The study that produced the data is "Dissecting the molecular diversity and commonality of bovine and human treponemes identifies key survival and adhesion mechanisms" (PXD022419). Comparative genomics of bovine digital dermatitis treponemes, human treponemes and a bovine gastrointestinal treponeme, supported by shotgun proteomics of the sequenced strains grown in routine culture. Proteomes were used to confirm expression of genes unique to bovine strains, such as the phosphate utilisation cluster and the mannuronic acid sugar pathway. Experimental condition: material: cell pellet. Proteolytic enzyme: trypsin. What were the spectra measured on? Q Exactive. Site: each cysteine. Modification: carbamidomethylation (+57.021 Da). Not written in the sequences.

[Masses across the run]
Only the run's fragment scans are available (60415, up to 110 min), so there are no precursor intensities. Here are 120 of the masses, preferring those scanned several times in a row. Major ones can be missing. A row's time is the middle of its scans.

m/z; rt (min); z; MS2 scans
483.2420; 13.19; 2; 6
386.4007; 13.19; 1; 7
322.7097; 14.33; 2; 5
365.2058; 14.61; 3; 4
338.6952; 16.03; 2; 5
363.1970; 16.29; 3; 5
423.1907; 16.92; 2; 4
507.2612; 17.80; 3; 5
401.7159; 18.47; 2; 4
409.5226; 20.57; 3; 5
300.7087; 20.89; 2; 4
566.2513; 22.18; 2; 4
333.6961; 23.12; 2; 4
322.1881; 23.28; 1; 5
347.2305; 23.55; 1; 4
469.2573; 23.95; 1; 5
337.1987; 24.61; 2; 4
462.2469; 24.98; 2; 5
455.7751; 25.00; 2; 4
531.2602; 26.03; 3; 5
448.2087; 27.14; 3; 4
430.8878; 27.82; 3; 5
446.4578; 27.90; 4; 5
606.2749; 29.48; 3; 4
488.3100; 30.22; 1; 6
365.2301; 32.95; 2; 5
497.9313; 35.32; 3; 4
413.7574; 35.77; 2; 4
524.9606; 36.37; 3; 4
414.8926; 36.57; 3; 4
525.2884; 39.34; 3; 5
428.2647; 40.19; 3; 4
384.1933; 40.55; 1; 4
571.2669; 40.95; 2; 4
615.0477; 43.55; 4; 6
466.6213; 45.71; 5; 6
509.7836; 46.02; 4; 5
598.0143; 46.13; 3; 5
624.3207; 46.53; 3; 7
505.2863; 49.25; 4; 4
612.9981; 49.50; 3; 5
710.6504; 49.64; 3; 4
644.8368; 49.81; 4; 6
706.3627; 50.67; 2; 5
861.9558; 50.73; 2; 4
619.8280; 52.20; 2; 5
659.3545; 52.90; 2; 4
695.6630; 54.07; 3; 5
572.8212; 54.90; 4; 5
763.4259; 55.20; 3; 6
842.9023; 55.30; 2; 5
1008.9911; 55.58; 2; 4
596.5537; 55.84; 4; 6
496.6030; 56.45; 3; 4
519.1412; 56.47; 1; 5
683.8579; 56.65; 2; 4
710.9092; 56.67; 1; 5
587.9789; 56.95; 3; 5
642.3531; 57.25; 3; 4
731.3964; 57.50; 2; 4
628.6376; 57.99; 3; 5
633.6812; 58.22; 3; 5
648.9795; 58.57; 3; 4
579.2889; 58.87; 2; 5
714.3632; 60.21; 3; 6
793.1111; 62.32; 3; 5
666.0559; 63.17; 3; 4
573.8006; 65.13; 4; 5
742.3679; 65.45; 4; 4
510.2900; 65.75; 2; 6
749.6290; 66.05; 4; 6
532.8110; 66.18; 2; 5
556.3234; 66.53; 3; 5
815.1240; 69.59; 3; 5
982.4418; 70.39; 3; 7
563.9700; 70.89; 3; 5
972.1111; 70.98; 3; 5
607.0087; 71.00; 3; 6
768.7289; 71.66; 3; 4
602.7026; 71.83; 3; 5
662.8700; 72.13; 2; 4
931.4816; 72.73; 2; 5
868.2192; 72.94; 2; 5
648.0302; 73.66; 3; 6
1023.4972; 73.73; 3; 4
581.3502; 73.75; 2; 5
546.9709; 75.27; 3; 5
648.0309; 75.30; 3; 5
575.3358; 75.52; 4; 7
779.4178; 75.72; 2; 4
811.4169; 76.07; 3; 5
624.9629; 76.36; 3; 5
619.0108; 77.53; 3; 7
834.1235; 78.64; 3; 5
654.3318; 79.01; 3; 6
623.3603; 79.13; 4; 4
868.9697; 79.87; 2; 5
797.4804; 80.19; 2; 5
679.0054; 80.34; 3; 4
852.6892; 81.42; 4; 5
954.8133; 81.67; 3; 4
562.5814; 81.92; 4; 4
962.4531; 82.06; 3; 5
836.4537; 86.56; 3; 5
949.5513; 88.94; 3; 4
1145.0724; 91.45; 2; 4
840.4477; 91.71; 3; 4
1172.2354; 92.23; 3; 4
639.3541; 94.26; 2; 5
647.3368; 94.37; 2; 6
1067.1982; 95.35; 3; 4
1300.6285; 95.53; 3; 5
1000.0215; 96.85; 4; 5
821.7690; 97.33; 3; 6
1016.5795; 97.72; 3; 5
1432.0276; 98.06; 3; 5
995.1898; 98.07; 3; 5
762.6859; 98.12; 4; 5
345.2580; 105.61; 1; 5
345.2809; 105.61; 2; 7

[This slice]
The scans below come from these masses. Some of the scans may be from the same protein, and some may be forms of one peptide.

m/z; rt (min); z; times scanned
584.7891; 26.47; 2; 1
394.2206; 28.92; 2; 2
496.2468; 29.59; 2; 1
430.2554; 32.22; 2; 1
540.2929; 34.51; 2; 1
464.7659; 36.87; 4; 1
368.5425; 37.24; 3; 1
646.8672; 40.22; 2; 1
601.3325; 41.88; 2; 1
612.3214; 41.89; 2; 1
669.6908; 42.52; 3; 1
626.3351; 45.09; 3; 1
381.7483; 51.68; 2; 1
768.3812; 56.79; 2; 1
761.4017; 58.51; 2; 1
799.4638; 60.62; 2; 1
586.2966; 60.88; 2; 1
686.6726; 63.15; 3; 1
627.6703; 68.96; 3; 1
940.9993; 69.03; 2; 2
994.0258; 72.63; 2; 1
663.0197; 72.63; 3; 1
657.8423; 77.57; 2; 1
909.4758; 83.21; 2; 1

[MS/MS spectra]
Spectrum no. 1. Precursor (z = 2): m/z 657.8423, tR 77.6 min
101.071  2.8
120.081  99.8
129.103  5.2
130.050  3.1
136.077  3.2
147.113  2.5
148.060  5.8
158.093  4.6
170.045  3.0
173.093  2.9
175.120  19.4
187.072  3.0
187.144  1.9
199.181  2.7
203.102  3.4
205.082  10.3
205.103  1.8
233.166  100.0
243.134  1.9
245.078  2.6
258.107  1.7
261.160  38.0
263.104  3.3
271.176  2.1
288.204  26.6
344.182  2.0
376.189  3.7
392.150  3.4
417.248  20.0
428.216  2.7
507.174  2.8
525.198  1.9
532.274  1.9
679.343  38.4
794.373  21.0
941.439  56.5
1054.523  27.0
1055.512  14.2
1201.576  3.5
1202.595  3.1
What it could be:
1. LFIFDFDEIR | 99%
Protein: Sporulation and cell division repeat protein (FUT82_16895, A0A0B7GXV9, Treponema phagedenis)
Interpreted peaks: 175.120 = y1; 288.204 = y2; 417.248 = y3; 532.274 = y4; 679.343 = y5; 794.373 = y6; 941.439 = y7; 1054.523 = y8; 261.160 = b2; 158.093 = y1-17; 271.176 = y2-17; 233.166 = a2; 243.134 = internal EI; 245.078 = internal DE; 263.104 = internal FD; 376.189 = internal IFD; 392.150 = internal FDE; 507.174 = internal DFDE; 525.198 = internal FDFD; 120.081 = imm. F

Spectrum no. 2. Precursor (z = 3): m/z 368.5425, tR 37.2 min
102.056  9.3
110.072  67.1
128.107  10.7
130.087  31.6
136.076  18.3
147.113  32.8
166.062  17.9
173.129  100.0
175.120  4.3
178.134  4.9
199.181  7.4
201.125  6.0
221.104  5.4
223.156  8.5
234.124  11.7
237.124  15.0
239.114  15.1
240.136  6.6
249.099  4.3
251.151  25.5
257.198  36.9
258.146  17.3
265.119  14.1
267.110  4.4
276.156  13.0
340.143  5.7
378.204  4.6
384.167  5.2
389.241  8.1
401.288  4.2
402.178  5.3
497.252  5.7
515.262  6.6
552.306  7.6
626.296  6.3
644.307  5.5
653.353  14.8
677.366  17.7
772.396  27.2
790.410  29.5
What it could be:
1. SLIHTYLEK | 99%
Protein: CarD family transcriptional regulator (FUT82_12310, A0A0B7GUN2, Treponema phagedenis)
Interpreted peaks: 147.113 = y1; 276.156 = y2; 389.241 = y3; 653.353 = y5; 790.410 = y6; 201.125 = b2; 130.087 = y1-17; 258.146 = y2-18; 772.396 = y6-18; 173.129 = a2; 552.306 = precursor^2; 221.104 = internal HT-18; 223.156 = internal IH-28; 237.124 = internal TY-28; 239.114 = internal HT; 251.151 = internal IH; 265.119 = internal TY; 378.204 = internal TYL; 384.167 = internal HTY-18; 402.178 = internal HTY; 515.262 = internal IHTY; 102.056 = imm. E; 110.072 = imm. H; 136.076 = imm. Y

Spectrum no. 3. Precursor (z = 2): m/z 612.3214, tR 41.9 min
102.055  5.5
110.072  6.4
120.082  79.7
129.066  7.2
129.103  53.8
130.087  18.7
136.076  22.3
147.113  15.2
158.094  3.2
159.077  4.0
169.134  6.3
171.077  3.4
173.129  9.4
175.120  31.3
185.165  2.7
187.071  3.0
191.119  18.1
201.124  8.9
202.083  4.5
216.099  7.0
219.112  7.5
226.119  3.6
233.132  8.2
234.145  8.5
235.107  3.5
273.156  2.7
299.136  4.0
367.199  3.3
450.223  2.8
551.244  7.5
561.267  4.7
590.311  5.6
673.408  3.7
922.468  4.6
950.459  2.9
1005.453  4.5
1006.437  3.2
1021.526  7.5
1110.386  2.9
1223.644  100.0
What it could be:
1. SGGVLDNATIVR and a sodium ion in place of a proton (+21.982 Da), position not fixed by the fragments | 25%
Protein: CarD family transcriptional regulator (FUT82_12310, A0A0B7GUN2, Treponema phagedenis), if the peptide is right
Interpreted peaks: 175.120 = y1; 673.408 = y6; 202.083 = b3; 551.244 = b6; 950.459 = b10; 158.094 = y1-17; 922.468 = a10; 1223.644 = precursor

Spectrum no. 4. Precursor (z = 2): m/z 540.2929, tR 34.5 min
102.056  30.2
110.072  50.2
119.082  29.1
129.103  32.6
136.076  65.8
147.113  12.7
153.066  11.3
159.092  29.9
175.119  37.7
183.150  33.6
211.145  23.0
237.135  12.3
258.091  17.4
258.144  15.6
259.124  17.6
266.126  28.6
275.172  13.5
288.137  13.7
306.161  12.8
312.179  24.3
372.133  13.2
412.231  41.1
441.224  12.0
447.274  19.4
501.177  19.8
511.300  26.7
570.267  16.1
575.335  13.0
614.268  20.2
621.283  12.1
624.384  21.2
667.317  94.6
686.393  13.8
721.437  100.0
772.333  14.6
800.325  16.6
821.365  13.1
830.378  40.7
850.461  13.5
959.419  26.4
What it could be:
1. TQGVDAYVVK | 60%
Protein: Sporulation and cell division repeat protein (FUT82_16895, A0A0B7GXV9, Treponema phagedenis), if the peptide is right
Interpreted peaks: 147.113 = y1; 850.461 = y8; 129.103 = y1-18; 136.076 = imm. Y
Looks chimeric with: EGTSTWEYPEEHR/3 at m/z 540.90, with 175.119 = y1; 312.179 = y2; 570.267 = y4; 667.317 = y5; 830.378 = y6; 959.419 = y7

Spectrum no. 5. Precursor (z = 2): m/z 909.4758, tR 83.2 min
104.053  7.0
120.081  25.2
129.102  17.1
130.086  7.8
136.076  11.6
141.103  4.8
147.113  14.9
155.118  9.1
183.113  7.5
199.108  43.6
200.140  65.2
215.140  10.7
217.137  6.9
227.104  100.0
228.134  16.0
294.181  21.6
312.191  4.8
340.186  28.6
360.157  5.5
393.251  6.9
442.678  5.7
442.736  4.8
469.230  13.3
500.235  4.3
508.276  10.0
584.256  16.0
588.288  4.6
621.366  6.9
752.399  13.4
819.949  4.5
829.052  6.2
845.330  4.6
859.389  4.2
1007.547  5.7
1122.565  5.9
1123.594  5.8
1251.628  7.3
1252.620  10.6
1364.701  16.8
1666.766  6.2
What it could be:
1. NLPEIEDVGVMLDVFK | 99%
Protein: UDP-N-acetylglucosamine 1-carboxyvinyltransferase (murA, A0A0B7GSU2, Treponema phagedenis)
Interpreted peaks: 147.113 = y1; 294.181 = y2; 393.251 = y3; 508.276 = y4; 621.366 = y5; 752.399 = y6; 1007.547 = y9; 1122.565 = y10; 1251.628 = y11; 1364.701 = y12; 228.134 = b2; 129.102 = y1-18; 130.086 = y1-17; 200.140 = a2; 199.108 = internal PE-28; 227.104 = internal PE; 340.186 = internal LPE; 360.157 = internal MLD; 469.230 = internal PEIE; 584.256 = internal PEIED; 104.053 = imm. M; 120.081 = imm. F

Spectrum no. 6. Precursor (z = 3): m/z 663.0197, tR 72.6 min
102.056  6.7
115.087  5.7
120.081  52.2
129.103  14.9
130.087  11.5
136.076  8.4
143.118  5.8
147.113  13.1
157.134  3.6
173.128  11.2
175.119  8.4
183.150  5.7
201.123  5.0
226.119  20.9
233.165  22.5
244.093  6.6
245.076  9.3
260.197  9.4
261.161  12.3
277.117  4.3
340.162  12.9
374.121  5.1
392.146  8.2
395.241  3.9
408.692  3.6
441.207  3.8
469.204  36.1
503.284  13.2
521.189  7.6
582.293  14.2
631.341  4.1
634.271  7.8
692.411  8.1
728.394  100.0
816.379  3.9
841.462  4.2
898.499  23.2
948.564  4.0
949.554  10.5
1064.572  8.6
What it could be:
1. IFEDEISAALGLPQNEIK | 99%
Protein: CarD family transcriptional regulator (FUT82_12310, A0A0B7GUN2, Treponema phagedenis)
Interpreted peaks: 147.113 = y1; 260.197 = y2; 503.284 = y4; 631.341 = y5; 728.394 = y6; 898.499 = y8; 261.161 = b2; 634.271 = b5; 129.103 = y1-18; 130.087 = y1-17; 816.379 = b7-18; 233.165 = a2; 173.128 = internal IS-28; 201.123 = internal IS; 226.119 = internal PQ; 244.093 = internal NE; 245.076 = internal ED; 277.117 = internal FE; 340.162 = internal PQN; 374.121 = internal EDE; 392.146 = internal FED; 469.204 = internal PQNE; 521.189 = internal FEDE; 102.056 = imm. E; 120.081 = imm. F

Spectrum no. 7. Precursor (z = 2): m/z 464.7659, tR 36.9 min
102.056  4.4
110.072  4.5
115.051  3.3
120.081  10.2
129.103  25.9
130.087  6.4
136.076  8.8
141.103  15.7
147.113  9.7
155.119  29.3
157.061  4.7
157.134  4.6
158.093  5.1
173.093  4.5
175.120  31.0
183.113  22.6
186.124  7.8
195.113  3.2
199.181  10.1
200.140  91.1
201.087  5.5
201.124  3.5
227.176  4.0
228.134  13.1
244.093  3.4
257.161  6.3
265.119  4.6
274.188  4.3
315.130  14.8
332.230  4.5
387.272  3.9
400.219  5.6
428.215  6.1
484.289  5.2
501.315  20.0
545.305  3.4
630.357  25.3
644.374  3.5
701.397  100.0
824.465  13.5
What it could be:
1. NIAENLVR | 99%
Protein: Kinase, PfkB family (FUT82_06480, A0A0B7GQD2, Treponema phagedenis)
Interpreted peaks: 175.120 = y1; 274.188 = y2; 387.272 = y3; 501.315 = y4; 630.357 = y5; 701.397 = y6; 228.134 = b2; 428.215 = b4; 158.093 = y1-17; 257.161 = y2-17; 484.289 = y4-17; 200.140 = a2; 400.219 = a4; 173.093 = internal AE-28; 201.087 = internal AE; 244.093 = internal EN; 315.130 = internal AEN; 102.056 = imm. E

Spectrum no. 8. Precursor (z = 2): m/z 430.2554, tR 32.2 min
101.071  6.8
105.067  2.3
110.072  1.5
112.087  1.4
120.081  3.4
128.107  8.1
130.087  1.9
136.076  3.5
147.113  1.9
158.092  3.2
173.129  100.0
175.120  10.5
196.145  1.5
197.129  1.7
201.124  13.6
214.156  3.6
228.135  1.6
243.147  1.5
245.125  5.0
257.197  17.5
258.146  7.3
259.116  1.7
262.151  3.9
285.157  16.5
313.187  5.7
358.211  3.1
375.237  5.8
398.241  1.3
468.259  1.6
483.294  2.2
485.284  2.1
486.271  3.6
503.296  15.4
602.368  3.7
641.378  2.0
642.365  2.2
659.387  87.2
What it could be:
1. SIGVQISR | 99%
Protein: UDP-N-acetylglucosamine 1-carboxyvinyltransferase (murA, A0A0B7GSU2, Treponema phagedenis)
Interpreted peaks: 175.120 = y1; 262.151 = y2; 375.237 = y3; 503.296 = y4; 602.368 = y5; 659.387 = y6; 201.124 = b2; 258.146 = b3; 158.092 = y1-17; 245.125 = y2-17; 358.211 = y3-17; 485.284 = y4-18; 486.271 = y4-17; 243.147 = y4-18^2; 641.378 = y6-18; 642.365 = y6-17; 173.129 = a2; 228.135 = internal VQ; 285.157 = internal GVQ; 398.241 = internal IGVQ; 101.071 = imm. Q; 112.087 = imm. R-17

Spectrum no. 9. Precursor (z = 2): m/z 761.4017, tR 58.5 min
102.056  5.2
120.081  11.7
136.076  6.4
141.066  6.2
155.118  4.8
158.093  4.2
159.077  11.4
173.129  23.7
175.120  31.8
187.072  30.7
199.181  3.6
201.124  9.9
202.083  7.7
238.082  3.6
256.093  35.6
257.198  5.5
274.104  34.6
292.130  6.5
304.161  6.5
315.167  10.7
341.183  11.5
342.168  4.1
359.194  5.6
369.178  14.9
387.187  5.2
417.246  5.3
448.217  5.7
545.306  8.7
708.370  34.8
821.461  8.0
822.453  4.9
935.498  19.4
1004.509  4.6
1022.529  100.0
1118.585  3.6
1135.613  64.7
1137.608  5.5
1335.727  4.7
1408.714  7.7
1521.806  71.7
What it could be:
1. GESIISNIYQIER | 99%
Protein: UDP-N-acetylglucosamine 1-carboxyvinyltransferase (murA, A0A0B7GSU2, Treponema phagedenis)
Interpreted peaks: 175.120 = y1; 304.161 = y2; 417.246 = y3; 545.306 = y4; 708.370 = y5; 821.461 = y6; 935.498 = y7; 1022.529 = y8; 1135.613 = y9; 1335.727 = y11; 187.072 = b2; 274.104 = b3; 387.187 = b4; 158.093 = y1-17; 1004.509 = y8-18; 1118.585 = y9-17; 256.093 = b3-18; 369.178 = b4-18; 159.077 = a2; 359.194 = a4; 173.129 = internal SI-28; 201.124 = internal SI; 202.083 = internal SN; 292.130 = internal YQ; 315.167 = internal ISN; 102.056 = imm. E; 136.076 = imm. Y

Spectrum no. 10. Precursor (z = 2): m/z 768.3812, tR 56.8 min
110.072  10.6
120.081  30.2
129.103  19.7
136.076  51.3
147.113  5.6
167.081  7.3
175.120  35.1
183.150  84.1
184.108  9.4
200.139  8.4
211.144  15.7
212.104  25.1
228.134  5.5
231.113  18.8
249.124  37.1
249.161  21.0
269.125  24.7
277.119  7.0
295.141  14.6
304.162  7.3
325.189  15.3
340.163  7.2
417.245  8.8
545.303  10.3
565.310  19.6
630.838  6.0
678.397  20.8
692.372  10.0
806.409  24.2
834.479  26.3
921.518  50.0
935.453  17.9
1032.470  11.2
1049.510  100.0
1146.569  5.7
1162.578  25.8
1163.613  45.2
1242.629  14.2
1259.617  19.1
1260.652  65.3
What it could be:
1. EFPINENFQIER | 99%
Protein: Sporulation and cell division repeat protein (FUT82_16895, A0A0B7GXV9, Treponema phagedenis)
Interpreted peaks: 175.120 = y1; 304.162 = y2; 417.245 = y3; 545.303 = y4; 692.372 = y5; 806.409 = y6; 935.453 = y7; 1049.510 = y8; 1162.578 = y9; 1259.617 = y10; 277.119 = b2; 1032.470 = y8-17; 1242.629 = y10-17; 249.124 = a2; 325.189 = internal PIN; 120.081 = imm. F
Looks chimeric with: YLPNGASGVISFGVR/2 at m/z 768.92, with 565.310 = y5; 678.397 = y6; 834.479 = y8; 921.518 = y9; 1163.613 = y12

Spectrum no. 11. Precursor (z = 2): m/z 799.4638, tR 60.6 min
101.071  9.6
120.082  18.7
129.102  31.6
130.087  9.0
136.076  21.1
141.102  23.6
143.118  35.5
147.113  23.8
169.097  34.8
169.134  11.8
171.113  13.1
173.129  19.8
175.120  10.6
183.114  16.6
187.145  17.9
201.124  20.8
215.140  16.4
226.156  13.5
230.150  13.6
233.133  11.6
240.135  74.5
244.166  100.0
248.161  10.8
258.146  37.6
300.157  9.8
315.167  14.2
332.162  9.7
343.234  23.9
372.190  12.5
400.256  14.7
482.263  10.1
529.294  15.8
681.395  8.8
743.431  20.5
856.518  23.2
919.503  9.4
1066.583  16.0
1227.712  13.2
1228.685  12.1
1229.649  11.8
What it could be:
1. ISGIGSNILTIEGVPK | 99%
Protein: UDP-N-acetylglucosamine 1-carboxyvinyltransferase (murA, A0A0B7GSU2, Treponema phagedenis)
Interpreted peaks: 147.113 = y1; 244.166 = y2; 343.234 = y3; 400.256 = y4; 529.294 = y5; 743.431 = y7; 856.518 = y8; 201.124 = b2; 258.146 = b3; 129.102 = y1-18; 130.087 = y1-17; 226.156 = y2-18; 183.114 = b2-18; 240.135 = b3-18; 173.129 = a2; 230.150 = a3; 143.118 = internal GI-28; 171.113 = internal GI; 187.145 = internal LT-28; 215.140 = internal LT; 300.157 = internal IEG; 315.167 = internal SNI; 372.190 = internal IGSN

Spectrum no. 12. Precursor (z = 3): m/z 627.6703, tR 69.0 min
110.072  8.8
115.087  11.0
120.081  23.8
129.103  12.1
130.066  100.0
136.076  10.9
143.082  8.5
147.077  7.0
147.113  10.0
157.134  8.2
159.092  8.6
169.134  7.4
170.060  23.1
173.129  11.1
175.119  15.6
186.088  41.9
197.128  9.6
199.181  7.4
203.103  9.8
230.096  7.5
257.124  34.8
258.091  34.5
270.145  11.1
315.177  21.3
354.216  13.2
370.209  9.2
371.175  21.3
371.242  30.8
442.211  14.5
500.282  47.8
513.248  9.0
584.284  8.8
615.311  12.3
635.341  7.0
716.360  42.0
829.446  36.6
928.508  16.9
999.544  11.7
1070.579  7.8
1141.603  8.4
What it could be:
1. NAALPCIAAAVLTDEPVR | 99%
Protein: UDP-N-acetylglucosamine 1-carboxyvinyltransferase (murA, A0A0B7GSU2, Treponema phagedenis)
Interpreted peaks: 175.119 = y1; 371.242 = y3; 500.282 = y4; 615.311 = y5; 716.360 = y6; 829.446 = y7; 928.508 = y8; 999.544 = y9; 1070.579 = y10; 1141.603 = y11; 186.088 = b2; 257.124 = b3; 370.209 = b4; 354.216 = y3-17; 115.087 = internal AA-28; 143.082 = internal AA; 169.134 = internal PV-28; 197.128 = internal PV; 230.096 = internal PC-28; 258.091 = internal PC; 371.175 = internal LPC; 442.211 = internal ALPC; 513.248 = internal PCIAA; 584.284 = internal PCIAAA

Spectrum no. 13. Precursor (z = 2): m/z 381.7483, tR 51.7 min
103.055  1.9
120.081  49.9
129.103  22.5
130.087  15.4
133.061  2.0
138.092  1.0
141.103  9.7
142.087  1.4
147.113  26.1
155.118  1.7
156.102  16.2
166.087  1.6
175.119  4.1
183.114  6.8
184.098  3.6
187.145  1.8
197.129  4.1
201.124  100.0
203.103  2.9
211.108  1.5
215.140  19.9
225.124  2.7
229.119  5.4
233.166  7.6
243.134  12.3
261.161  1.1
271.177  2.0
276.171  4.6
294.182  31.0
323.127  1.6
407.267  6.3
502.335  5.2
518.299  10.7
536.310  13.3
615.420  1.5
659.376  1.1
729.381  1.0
What it could be: no confident match

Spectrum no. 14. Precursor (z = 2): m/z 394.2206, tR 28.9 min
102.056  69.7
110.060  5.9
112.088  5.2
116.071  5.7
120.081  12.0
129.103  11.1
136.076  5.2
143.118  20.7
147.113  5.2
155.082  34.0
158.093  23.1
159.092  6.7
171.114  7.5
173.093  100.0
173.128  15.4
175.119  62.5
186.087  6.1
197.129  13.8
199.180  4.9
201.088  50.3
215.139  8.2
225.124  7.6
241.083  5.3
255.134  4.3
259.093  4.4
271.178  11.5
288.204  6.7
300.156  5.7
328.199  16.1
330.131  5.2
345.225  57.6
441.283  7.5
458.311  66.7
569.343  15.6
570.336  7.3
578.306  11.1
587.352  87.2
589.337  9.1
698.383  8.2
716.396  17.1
What it could be:
1. AEELGIR | 70%
2. AEELGLR | 25%
Protein: CarD family transcriptional regulator (FUT82_12310, A0A0B7GUN2, Treponema phagedenis)
Interpreted peaks under the best match: 175.119 = y1; 288.204 = y2; 345.225 = y3; 458.311 = y4; 587.352 = y5; 716.396 = y6; 201.088 = b2; 330.131 = b3; 158.093 = y1-17; 271.178 = y2-17; 328.199 = y3-17; 441.283 = y4-17; 569.343 = y5-18; 698.383 = y6-18; 173.093 = a2; 143.118 = internal LG-28; 171.114 = internal LG; 241.083 = internal EE-18; 259.093 = internal EE; 300.156 = internal ELG; 102.056 = imm. E; 112.088 = imm. R-17

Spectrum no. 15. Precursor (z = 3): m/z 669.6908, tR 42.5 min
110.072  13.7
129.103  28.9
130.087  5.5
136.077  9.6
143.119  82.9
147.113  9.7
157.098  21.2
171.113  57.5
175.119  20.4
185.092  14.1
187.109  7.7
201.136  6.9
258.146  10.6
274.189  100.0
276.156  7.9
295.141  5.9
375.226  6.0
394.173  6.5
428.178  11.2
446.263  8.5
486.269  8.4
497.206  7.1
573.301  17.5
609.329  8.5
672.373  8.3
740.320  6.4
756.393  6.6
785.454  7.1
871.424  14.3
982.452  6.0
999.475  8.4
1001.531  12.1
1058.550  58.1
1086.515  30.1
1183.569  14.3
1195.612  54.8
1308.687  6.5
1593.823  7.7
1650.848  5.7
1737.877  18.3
What it could be:
1. AVVSGPSTLHGSELVSPDVR | 99%
Protein: UDP-N-acetylglucosamine 1-carboxyvinyltransferase (murA, A0A0B7GSU2, Treponema phagedenis)
Interpreted peaks: 175.119 = y1; 274.189 = y2; 486.269 = y4; 573.301 = y5; 672.373 = y6; 785.454 = y7; 1001.531 = y9; 1058.550 = y10; 1195.612 = y11; 1308.687 = y12; 1593.823 = y15; 1650.848 = y16; 1737.877 = y17; 171.113 = b2; 143.119 = a2; 185.092 = internal PS; 187.109 = internal VS; 110.072 = imm. H
Looks chimeric with: GVPSQDFYAVEK/2 at m/z 670.33, with 147.113 = y1; 157.098 = b2; 276.156 = y2; 375.226 = y3; 446.263 = y4; 609.329 = y5; 756.393 = y6; 871.424 = y7; 999.475 = y8; 1086.515 = y9; 1183.569 = y10

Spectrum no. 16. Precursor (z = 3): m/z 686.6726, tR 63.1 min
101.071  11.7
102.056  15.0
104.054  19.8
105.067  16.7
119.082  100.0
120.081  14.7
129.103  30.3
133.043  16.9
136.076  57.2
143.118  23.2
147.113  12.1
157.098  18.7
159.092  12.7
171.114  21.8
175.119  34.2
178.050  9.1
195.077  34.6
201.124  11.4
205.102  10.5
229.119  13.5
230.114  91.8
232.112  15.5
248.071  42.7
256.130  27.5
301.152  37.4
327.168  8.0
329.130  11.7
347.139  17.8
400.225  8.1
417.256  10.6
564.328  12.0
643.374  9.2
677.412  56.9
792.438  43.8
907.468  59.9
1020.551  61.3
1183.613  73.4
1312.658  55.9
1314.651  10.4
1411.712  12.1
What it could be:
1. TQAVSCVEYLDDLFNKR | 99%
Protein: Sporulation and cell division repeat protein (FUT82_16895, A0A0B7GXV9, Treponema phagedenis)
Interpreted peaks: 175.119 = y1; 417.256 = y3; 564.328 = y4; 677.412 = y5; 792.438 = y6; 907.468 = y7; 1020.551 = y8; 1183.613 = y9; 1312.658 = y10; 230.114 = b2; 301.152 = b3; 143.118 = internal AV-28; 171.114 = internal AV; 201.124 = internal VE-28; 229.119 = internal VE; 248.071 = internal SC; 329.130 = internal VSC-18; 347.139 = internal VSC; 101.071 = imm. Q; 102.056 = imm. E; 120.081 = imm. F; 133.043 = imm. C(cam); 136.076 = imm. Y

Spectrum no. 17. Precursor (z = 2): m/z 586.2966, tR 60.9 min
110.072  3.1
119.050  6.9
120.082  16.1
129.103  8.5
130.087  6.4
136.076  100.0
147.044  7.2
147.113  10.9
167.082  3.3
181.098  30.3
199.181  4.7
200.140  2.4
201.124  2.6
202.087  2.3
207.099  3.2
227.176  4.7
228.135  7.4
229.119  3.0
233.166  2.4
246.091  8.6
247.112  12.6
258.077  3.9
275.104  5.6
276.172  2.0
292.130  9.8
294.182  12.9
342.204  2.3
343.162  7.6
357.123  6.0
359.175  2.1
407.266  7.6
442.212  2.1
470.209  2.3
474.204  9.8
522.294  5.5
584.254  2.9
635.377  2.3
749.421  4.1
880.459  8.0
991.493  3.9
What it could be:
1. YQMNLDLFK | 99%
Protein: CarD family transcriptional regulator (FUT82_12310, A0A0B7GUN2, Treponema phagedenis)
Interpreted peaks: 147.113 = y1; 294.182 = y2; 407.266 = y3; 522.294 = y4; 635.377 = y5; 749.421 = y6; 880.459 = y7; 292.130 = b2; 129.103 = y1-18; 130.087 = y1-17; 276.172 = y2-18; 991.493 = y8-17; 275.104 = b2-17; 200.140 = internal NL-28; 201.124 = internal LD-28; 228.135 = internal NL; 229.119 = internal LD; 246.091 = internal MN; 342.204 = internal LDL; 343.162 = internal NLD; 359.175 = internal MNL; 474.204 = internal MNLD; 120.082 = imm. F; 136.076 = imm. Y

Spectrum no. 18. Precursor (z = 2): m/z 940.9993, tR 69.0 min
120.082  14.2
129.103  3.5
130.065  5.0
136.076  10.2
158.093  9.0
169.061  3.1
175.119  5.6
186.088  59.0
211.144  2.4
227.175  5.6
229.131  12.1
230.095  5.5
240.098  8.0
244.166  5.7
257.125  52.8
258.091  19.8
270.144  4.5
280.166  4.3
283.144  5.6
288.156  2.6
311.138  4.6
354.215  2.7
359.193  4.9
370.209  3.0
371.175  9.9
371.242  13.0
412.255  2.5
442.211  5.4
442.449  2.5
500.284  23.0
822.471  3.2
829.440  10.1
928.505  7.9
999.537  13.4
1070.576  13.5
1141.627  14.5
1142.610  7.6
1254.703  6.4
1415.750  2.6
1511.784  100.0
The same neutral mass as scan 12, in a different charge state and at about the same time. The peaks in common include scan 12's y1, y3, y4, y7, y8, y9, y10 and y11.
What it could be:
1. NAALPCIAAAVLTDEPVR | 99%
Protein: UDP-N-acetylglucosamine 1-carboxyvinyltransferase (murA, A0A0B7GSU2, Treponema phagedenis)
Interpreted peaks: 175.119 = y1; 371.242 = y3; 500.284 = y4; 829.440 = y7; 928.505 = y8; 999.537 = y9; 1070.576 = y10; 1141.627 = y11; 1254.703 = y12; 1511.784 = y14; 186.088 = b2; 257.125 = b3; 370.209 = b4; 354.215 = y3-17; 169.061 = b2-17; 240.098 = b3-17; 158.093 = a2; 229.131 = a3; 211.144 = internal LP; 230.095 = internal PC-28; 258.091 = internal PC; 371.175 = internal LPC; 442.211 = internal ALPC

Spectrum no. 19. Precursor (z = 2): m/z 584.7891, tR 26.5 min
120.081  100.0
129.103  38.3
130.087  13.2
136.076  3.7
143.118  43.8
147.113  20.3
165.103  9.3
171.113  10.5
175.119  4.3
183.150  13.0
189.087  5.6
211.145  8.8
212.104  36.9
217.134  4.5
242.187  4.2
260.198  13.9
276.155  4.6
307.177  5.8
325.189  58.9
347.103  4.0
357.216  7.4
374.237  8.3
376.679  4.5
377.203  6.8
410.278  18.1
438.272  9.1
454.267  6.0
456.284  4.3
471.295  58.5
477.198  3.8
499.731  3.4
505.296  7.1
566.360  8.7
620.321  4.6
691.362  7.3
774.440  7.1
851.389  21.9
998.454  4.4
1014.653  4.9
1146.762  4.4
What it could be:
1. GLFCADKTEK | 99%
Protein: Kinase, PfkB family (FUT82_06480, A0A0B7GQD2, Treponema phagedenis)
Interpreted peaks: 147.113 = y1; 276.155 = y2; 377.203 = y3; 505.296 = y4; 620.321 = y5; 691.362 = y6; 851.389 = y7; 998.454 = y8; 499.731 = y8^2; 171.113 = b2; 129.103 = y1-18; 130.087 = y1-17; 143.118 = a2; 347.103 = internal CAD; 120.081 = imm. F

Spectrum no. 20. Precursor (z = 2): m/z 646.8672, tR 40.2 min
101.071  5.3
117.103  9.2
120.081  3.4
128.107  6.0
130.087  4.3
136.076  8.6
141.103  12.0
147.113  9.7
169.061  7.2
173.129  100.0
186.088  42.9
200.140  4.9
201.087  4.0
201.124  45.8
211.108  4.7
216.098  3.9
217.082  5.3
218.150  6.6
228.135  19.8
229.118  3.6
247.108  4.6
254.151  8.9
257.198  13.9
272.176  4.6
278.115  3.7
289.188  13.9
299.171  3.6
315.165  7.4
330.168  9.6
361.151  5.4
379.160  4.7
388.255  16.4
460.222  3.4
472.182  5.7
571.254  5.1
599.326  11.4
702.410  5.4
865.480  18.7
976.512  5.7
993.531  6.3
What it could be:
1. SIVQYNTVVAAK | 99%
Protein: Sporulation and cell division repeat protein (FUT82_16895, A0A0B7GXV9, Treponema phagedenis)
Interpreted peaks: 147.113 = y1; 218.150 = y2; 289.188 = y3; 388.255 = y4; 702.410 = y7; 865.480 = y8; 993.531 = y9; 201.124 = b2; 130.087 = y1-17; 200.140 = y2-18; 976.512 = y9-17; 173.129 = a2; 216.098 = internal NT; 228.135 = internal VQ; 278.115 = internal YN; 315.165 = internal NTV; 361.151 = internal YNT-18; 379.160 = internal YNT; 101.071 = imm. Q; 136.076 = imm. Y

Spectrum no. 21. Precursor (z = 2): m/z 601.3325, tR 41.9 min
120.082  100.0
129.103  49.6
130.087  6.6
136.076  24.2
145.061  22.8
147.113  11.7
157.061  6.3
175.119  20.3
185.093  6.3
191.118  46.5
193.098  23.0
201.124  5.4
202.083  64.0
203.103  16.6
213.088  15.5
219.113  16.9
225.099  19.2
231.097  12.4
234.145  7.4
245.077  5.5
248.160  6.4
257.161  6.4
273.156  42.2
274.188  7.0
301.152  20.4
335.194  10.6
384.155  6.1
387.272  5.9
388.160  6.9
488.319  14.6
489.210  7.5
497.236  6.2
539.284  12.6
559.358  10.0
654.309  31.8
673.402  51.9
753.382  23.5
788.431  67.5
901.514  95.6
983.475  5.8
What it could be:
1. SGGVLDNATIVR | 99%
Protein: CarD family transcriptional regulator (FUT82_12310, A0A0B7GUN2, Treponema phagedenis)
Interpreted peaks: 175.119 = y1; 274.188 = y2; 387.272 = y3; 488.319 = y4; 559.358 = y5; 673.402 = y6; 788.431 = y7; 901.514 = y8; 145.061 = b2; 202.083 = b3; 301.152 = b4; 257.161 = y2-17; 273.156 = a4

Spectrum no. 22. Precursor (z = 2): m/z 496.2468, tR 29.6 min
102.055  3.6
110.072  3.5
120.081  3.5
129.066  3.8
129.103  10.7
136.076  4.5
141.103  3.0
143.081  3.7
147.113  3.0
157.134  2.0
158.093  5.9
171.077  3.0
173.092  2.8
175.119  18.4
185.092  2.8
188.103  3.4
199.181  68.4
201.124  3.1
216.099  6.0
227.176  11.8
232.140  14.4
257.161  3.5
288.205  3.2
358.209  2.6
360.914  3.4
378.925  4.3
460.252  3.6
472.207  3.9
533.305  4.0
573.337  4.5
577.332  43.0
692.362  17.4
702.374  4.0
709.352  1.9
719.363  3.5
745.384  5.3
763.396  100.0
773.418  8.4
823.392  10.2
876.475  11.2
What it could be:
1. APNEYELR | 90%
Protein: UDP-N-acetylglucosamine 1-carboxyvinyltransferase (murA, A0A0B7GSU2, Treponema phagedenis)
Interpreted peaks: 175.119 = y1; 288.205 = y2; 709.352 = y5; 823.392 = y6; 158.093 = y1-17; 141.103 = a2; 102.055 = imm. E; 136.076 = imm. Y
Looks chimeric with: NTAEIIDGR/2 at m/z 494.76, with 216.099 = b2; 232.140 = y2; 460.252 = y4; 573.337 = y5; 702.374 = y6; 773.418 = y7

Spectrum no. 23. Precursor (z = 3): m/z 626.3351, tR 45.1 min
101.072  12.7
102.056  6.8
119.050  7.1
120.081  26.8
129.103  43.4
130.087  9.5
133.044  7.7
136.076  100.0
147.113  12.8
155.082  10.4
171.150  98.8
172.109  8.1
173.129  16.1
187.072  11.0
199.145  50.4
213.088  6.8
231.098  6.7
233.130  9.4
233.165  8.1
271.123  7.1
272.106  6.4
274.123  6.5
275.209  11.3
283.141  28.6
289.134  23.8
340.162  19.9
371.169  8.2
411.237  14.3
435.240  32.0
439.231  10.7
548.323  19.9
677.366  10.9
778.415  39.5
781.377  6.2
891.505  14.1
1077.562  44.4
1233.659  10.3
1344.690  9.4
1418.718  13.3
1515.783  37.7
What it could be:
1. VVYPGQGVGEITEICKK | 99%
Protein: CarD family transcriptional regulator (FUT82_12310, A0A0B7GUN2, Treponema phagedenis)
Interpreted peaks: 147.113 = y1; 275.209 = y2; 435.240 = y3; 548.323 = y4; 677.366 = y5; 778.415 = y6; 891.505 = y7; 1077.562 = y9; 1233.659 = y11; 1515.783 = y14; 199.145 = b2; 129.103 = y1-18; 130.087 = y1-17; 1344.690 = y12-17; 171.150 = a2; 155.082 = internal PG; 187.072 = internal GE; 213.088 = internal TE-18; 231.098 = internal TE; 274.123 = internal IC; 283.141 = internal PGQ; 289.134 = internal CK; 340.162 = internal PGQG; 439.231 = internal PGQGV; 101.072 = imm. Q; 102.056 = imm. E; 133.044 = imm. C(cam); 136.076 = imm. Y

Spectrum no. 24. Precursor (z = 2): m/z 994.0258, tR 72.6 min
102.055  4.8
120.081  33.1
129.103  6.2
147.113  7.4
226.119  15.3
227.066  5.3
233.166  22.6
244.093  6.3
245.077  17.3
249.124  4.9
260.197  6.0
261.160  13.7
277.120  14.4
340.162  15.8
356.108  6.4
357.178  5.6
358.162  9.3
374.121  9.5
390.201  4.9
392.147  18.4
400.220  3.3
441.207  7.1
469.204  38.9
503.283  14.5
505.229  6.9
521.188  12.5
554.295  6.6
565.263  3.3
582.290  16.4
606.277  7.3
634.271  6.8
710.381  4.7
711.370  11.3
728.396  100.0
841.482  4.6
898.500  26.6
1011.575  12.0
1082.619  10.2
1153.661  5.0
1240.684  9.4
Same neutral mass as scan 6, in a different charge state and at about the same time. Shared peaks include scan 6's b2, b5, y1, y2, y4, y6 and y8.
What it could be:
1. IFEDEISAALGLPQNEIK | 99%
Protein: CarD family transcriptional regulator (FUT82_12310, A0A0B7GUN2, Treponema phagedenis)
Interpreted peaks: 147.113 = y1; 260.197 = y2; 503.283 = y4; 728.396 = y6; 841.482 = y7; 898.500 = y8; 1011.575 = y9; 1082.619 = y10; 1153.661 = y11; 1240.684 = y12; 261.160 = b2; 390.201 = b3; 505.229 = b4; 634.271 = b5; 129.103 = y1-18; 710.381 = y6-18; 711.370 = y6-17; 233.166 = a2; 606.277 = a5; 226.119 = internal PQ; 227.066 = internal ED-18; 244.093 = internal NE; 245.077 = internal ED; 249.124 = internal FE-28; 277.120 = internal FE; 340.162 = internal PQN; 356.108 = internal EDE-18; 357.178 = internal NEI; 358.162 = internal DEI; 374.121 = internal EDE; 392.147 = internal FED; 469.204 = internal PQNE; 521.188 = internal FEDE; 582.290 = internal PQNEI; 102.055 = imm. E; 120.081 = imm. F

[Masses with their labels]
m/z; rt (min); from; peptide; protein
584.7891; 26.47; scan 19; GLFCADKTEK; Kinase, PfkB family (A0A0B7GQD2)
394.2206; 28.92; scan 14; AEELGIR (I or L uncertain); CarD family transcriptional regulator (A0A0B7GUN2)
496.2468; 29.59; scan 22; APNEYELR; murA
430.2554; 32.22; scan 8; SIGVQISR; murA
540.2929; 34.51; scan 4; TQGVDAYVVK (uncertain); Sporulation and cell division repeat protein (A0A0B7GXV9), if the peptide is right
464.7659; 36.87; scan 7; NIAENLVR; Kinase, PfkB family (A0A0B7GQD2)
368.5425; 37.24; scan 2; SLIHTYLEK; CarD family transcriptional regulator (A0A0B7GUN2)
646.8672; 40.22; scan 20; SIVQYNTVVAAK; Sporulation and cell division repeat protein (A0A0B7GXV9)
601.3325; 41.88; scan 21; SGGVLDNATIVR; CarD family transcriptional regulator (A0A0B7GUN2)
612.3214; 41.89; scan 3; SGGVLDNATIVR with a sodium ion in place of a proton (+21.982 Da) (unlocalised) (only a guess); CarD family transcriptional regulator (A0A0B7GUN2), if the peptide is right
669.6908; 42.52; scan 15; AVVSGPSTLHGSELVSPDVR; murA
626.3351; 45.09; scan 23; VVYPGQGVGEITEICKK; CarD family transcriptional regulator (A0A0B7GUN2)
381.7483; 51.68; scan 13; unknown; -
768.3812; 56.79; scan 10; EFPINENFQIER; Sporulation and cell division repeat protein (A0A0B7GXV9)
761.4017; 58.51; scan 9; GESIISNIYQIER; murA
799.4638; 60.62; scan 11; ISGIGSNILTIEGVPK; murA
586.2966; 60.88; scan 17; YQMNLDLFK; CarD family transcriptional regulator (A0A0B7GUN2)
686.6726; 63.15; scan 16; TQAVSCVEYLDDLFNKR; Sporulation and cell division repeat protein (A0A0B7GXV9)
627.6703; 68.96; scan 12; NAALPCIAAAVLTDEPVR; murA
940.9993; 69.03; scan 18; NAALPCIAAAVLTDEPVR; murA
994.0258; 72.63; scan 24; IFEDEISAALGLPQNEIK; CarD family transcriptional regulator (A0A0B7GUN2)
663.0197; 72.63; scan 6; IFEDEISAALGLPQNEIK; CarD family transcriptional regulator (A0A0B7GUN2)
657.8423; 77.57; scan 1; LFIFDFDEIR; Sporulation and cell division repeat protein (A0A0B7GXV9)
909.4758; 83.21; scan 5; NLPEIEDVGVMLDVFK; murA

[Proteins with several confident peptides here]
- Scans 1, 10, 16 and 20: 4 peptides of Sporulation and cell division repeat protein (FUT82_16895, A0A0B7GXV9, Treponema phagedenis). These scans cover residues 217-228, 253-274 and 298-314 of its 554 residues. Scan 4 may belong here too.
- Scans 2, 6, 14, 17, 21, 23 and 24: 6 peptides of CarD family transcriptional regulator (FUT82_12310, A0A0B7GUN2, Treponema phagedenis). These scans cover residues 13-29, 57-63, 93-113 and 138-164 of its 205 residues. Scan 3 may belong here too.
- Scans 5, 8, 9, 11, 12, 15, 18 and 22: 7 peptides of UDP-N-acetylglucosamine 1-carboxyvinyltransferase (murA, A0A0B7GSU2, Treponema phagedenis). These scans cover residues 23-40, 43-58, 68-75, 205-220, 360-379, 393-405 and 416-423 of its 428 residues.
- Scans 7 and 19: 2 peptides of Kinase, PfkB family (FUT82_06480, A0A0B7GQD2, Treponema phagedenis). These scans cover residues 103-110 and 285-294 of its 367 residues.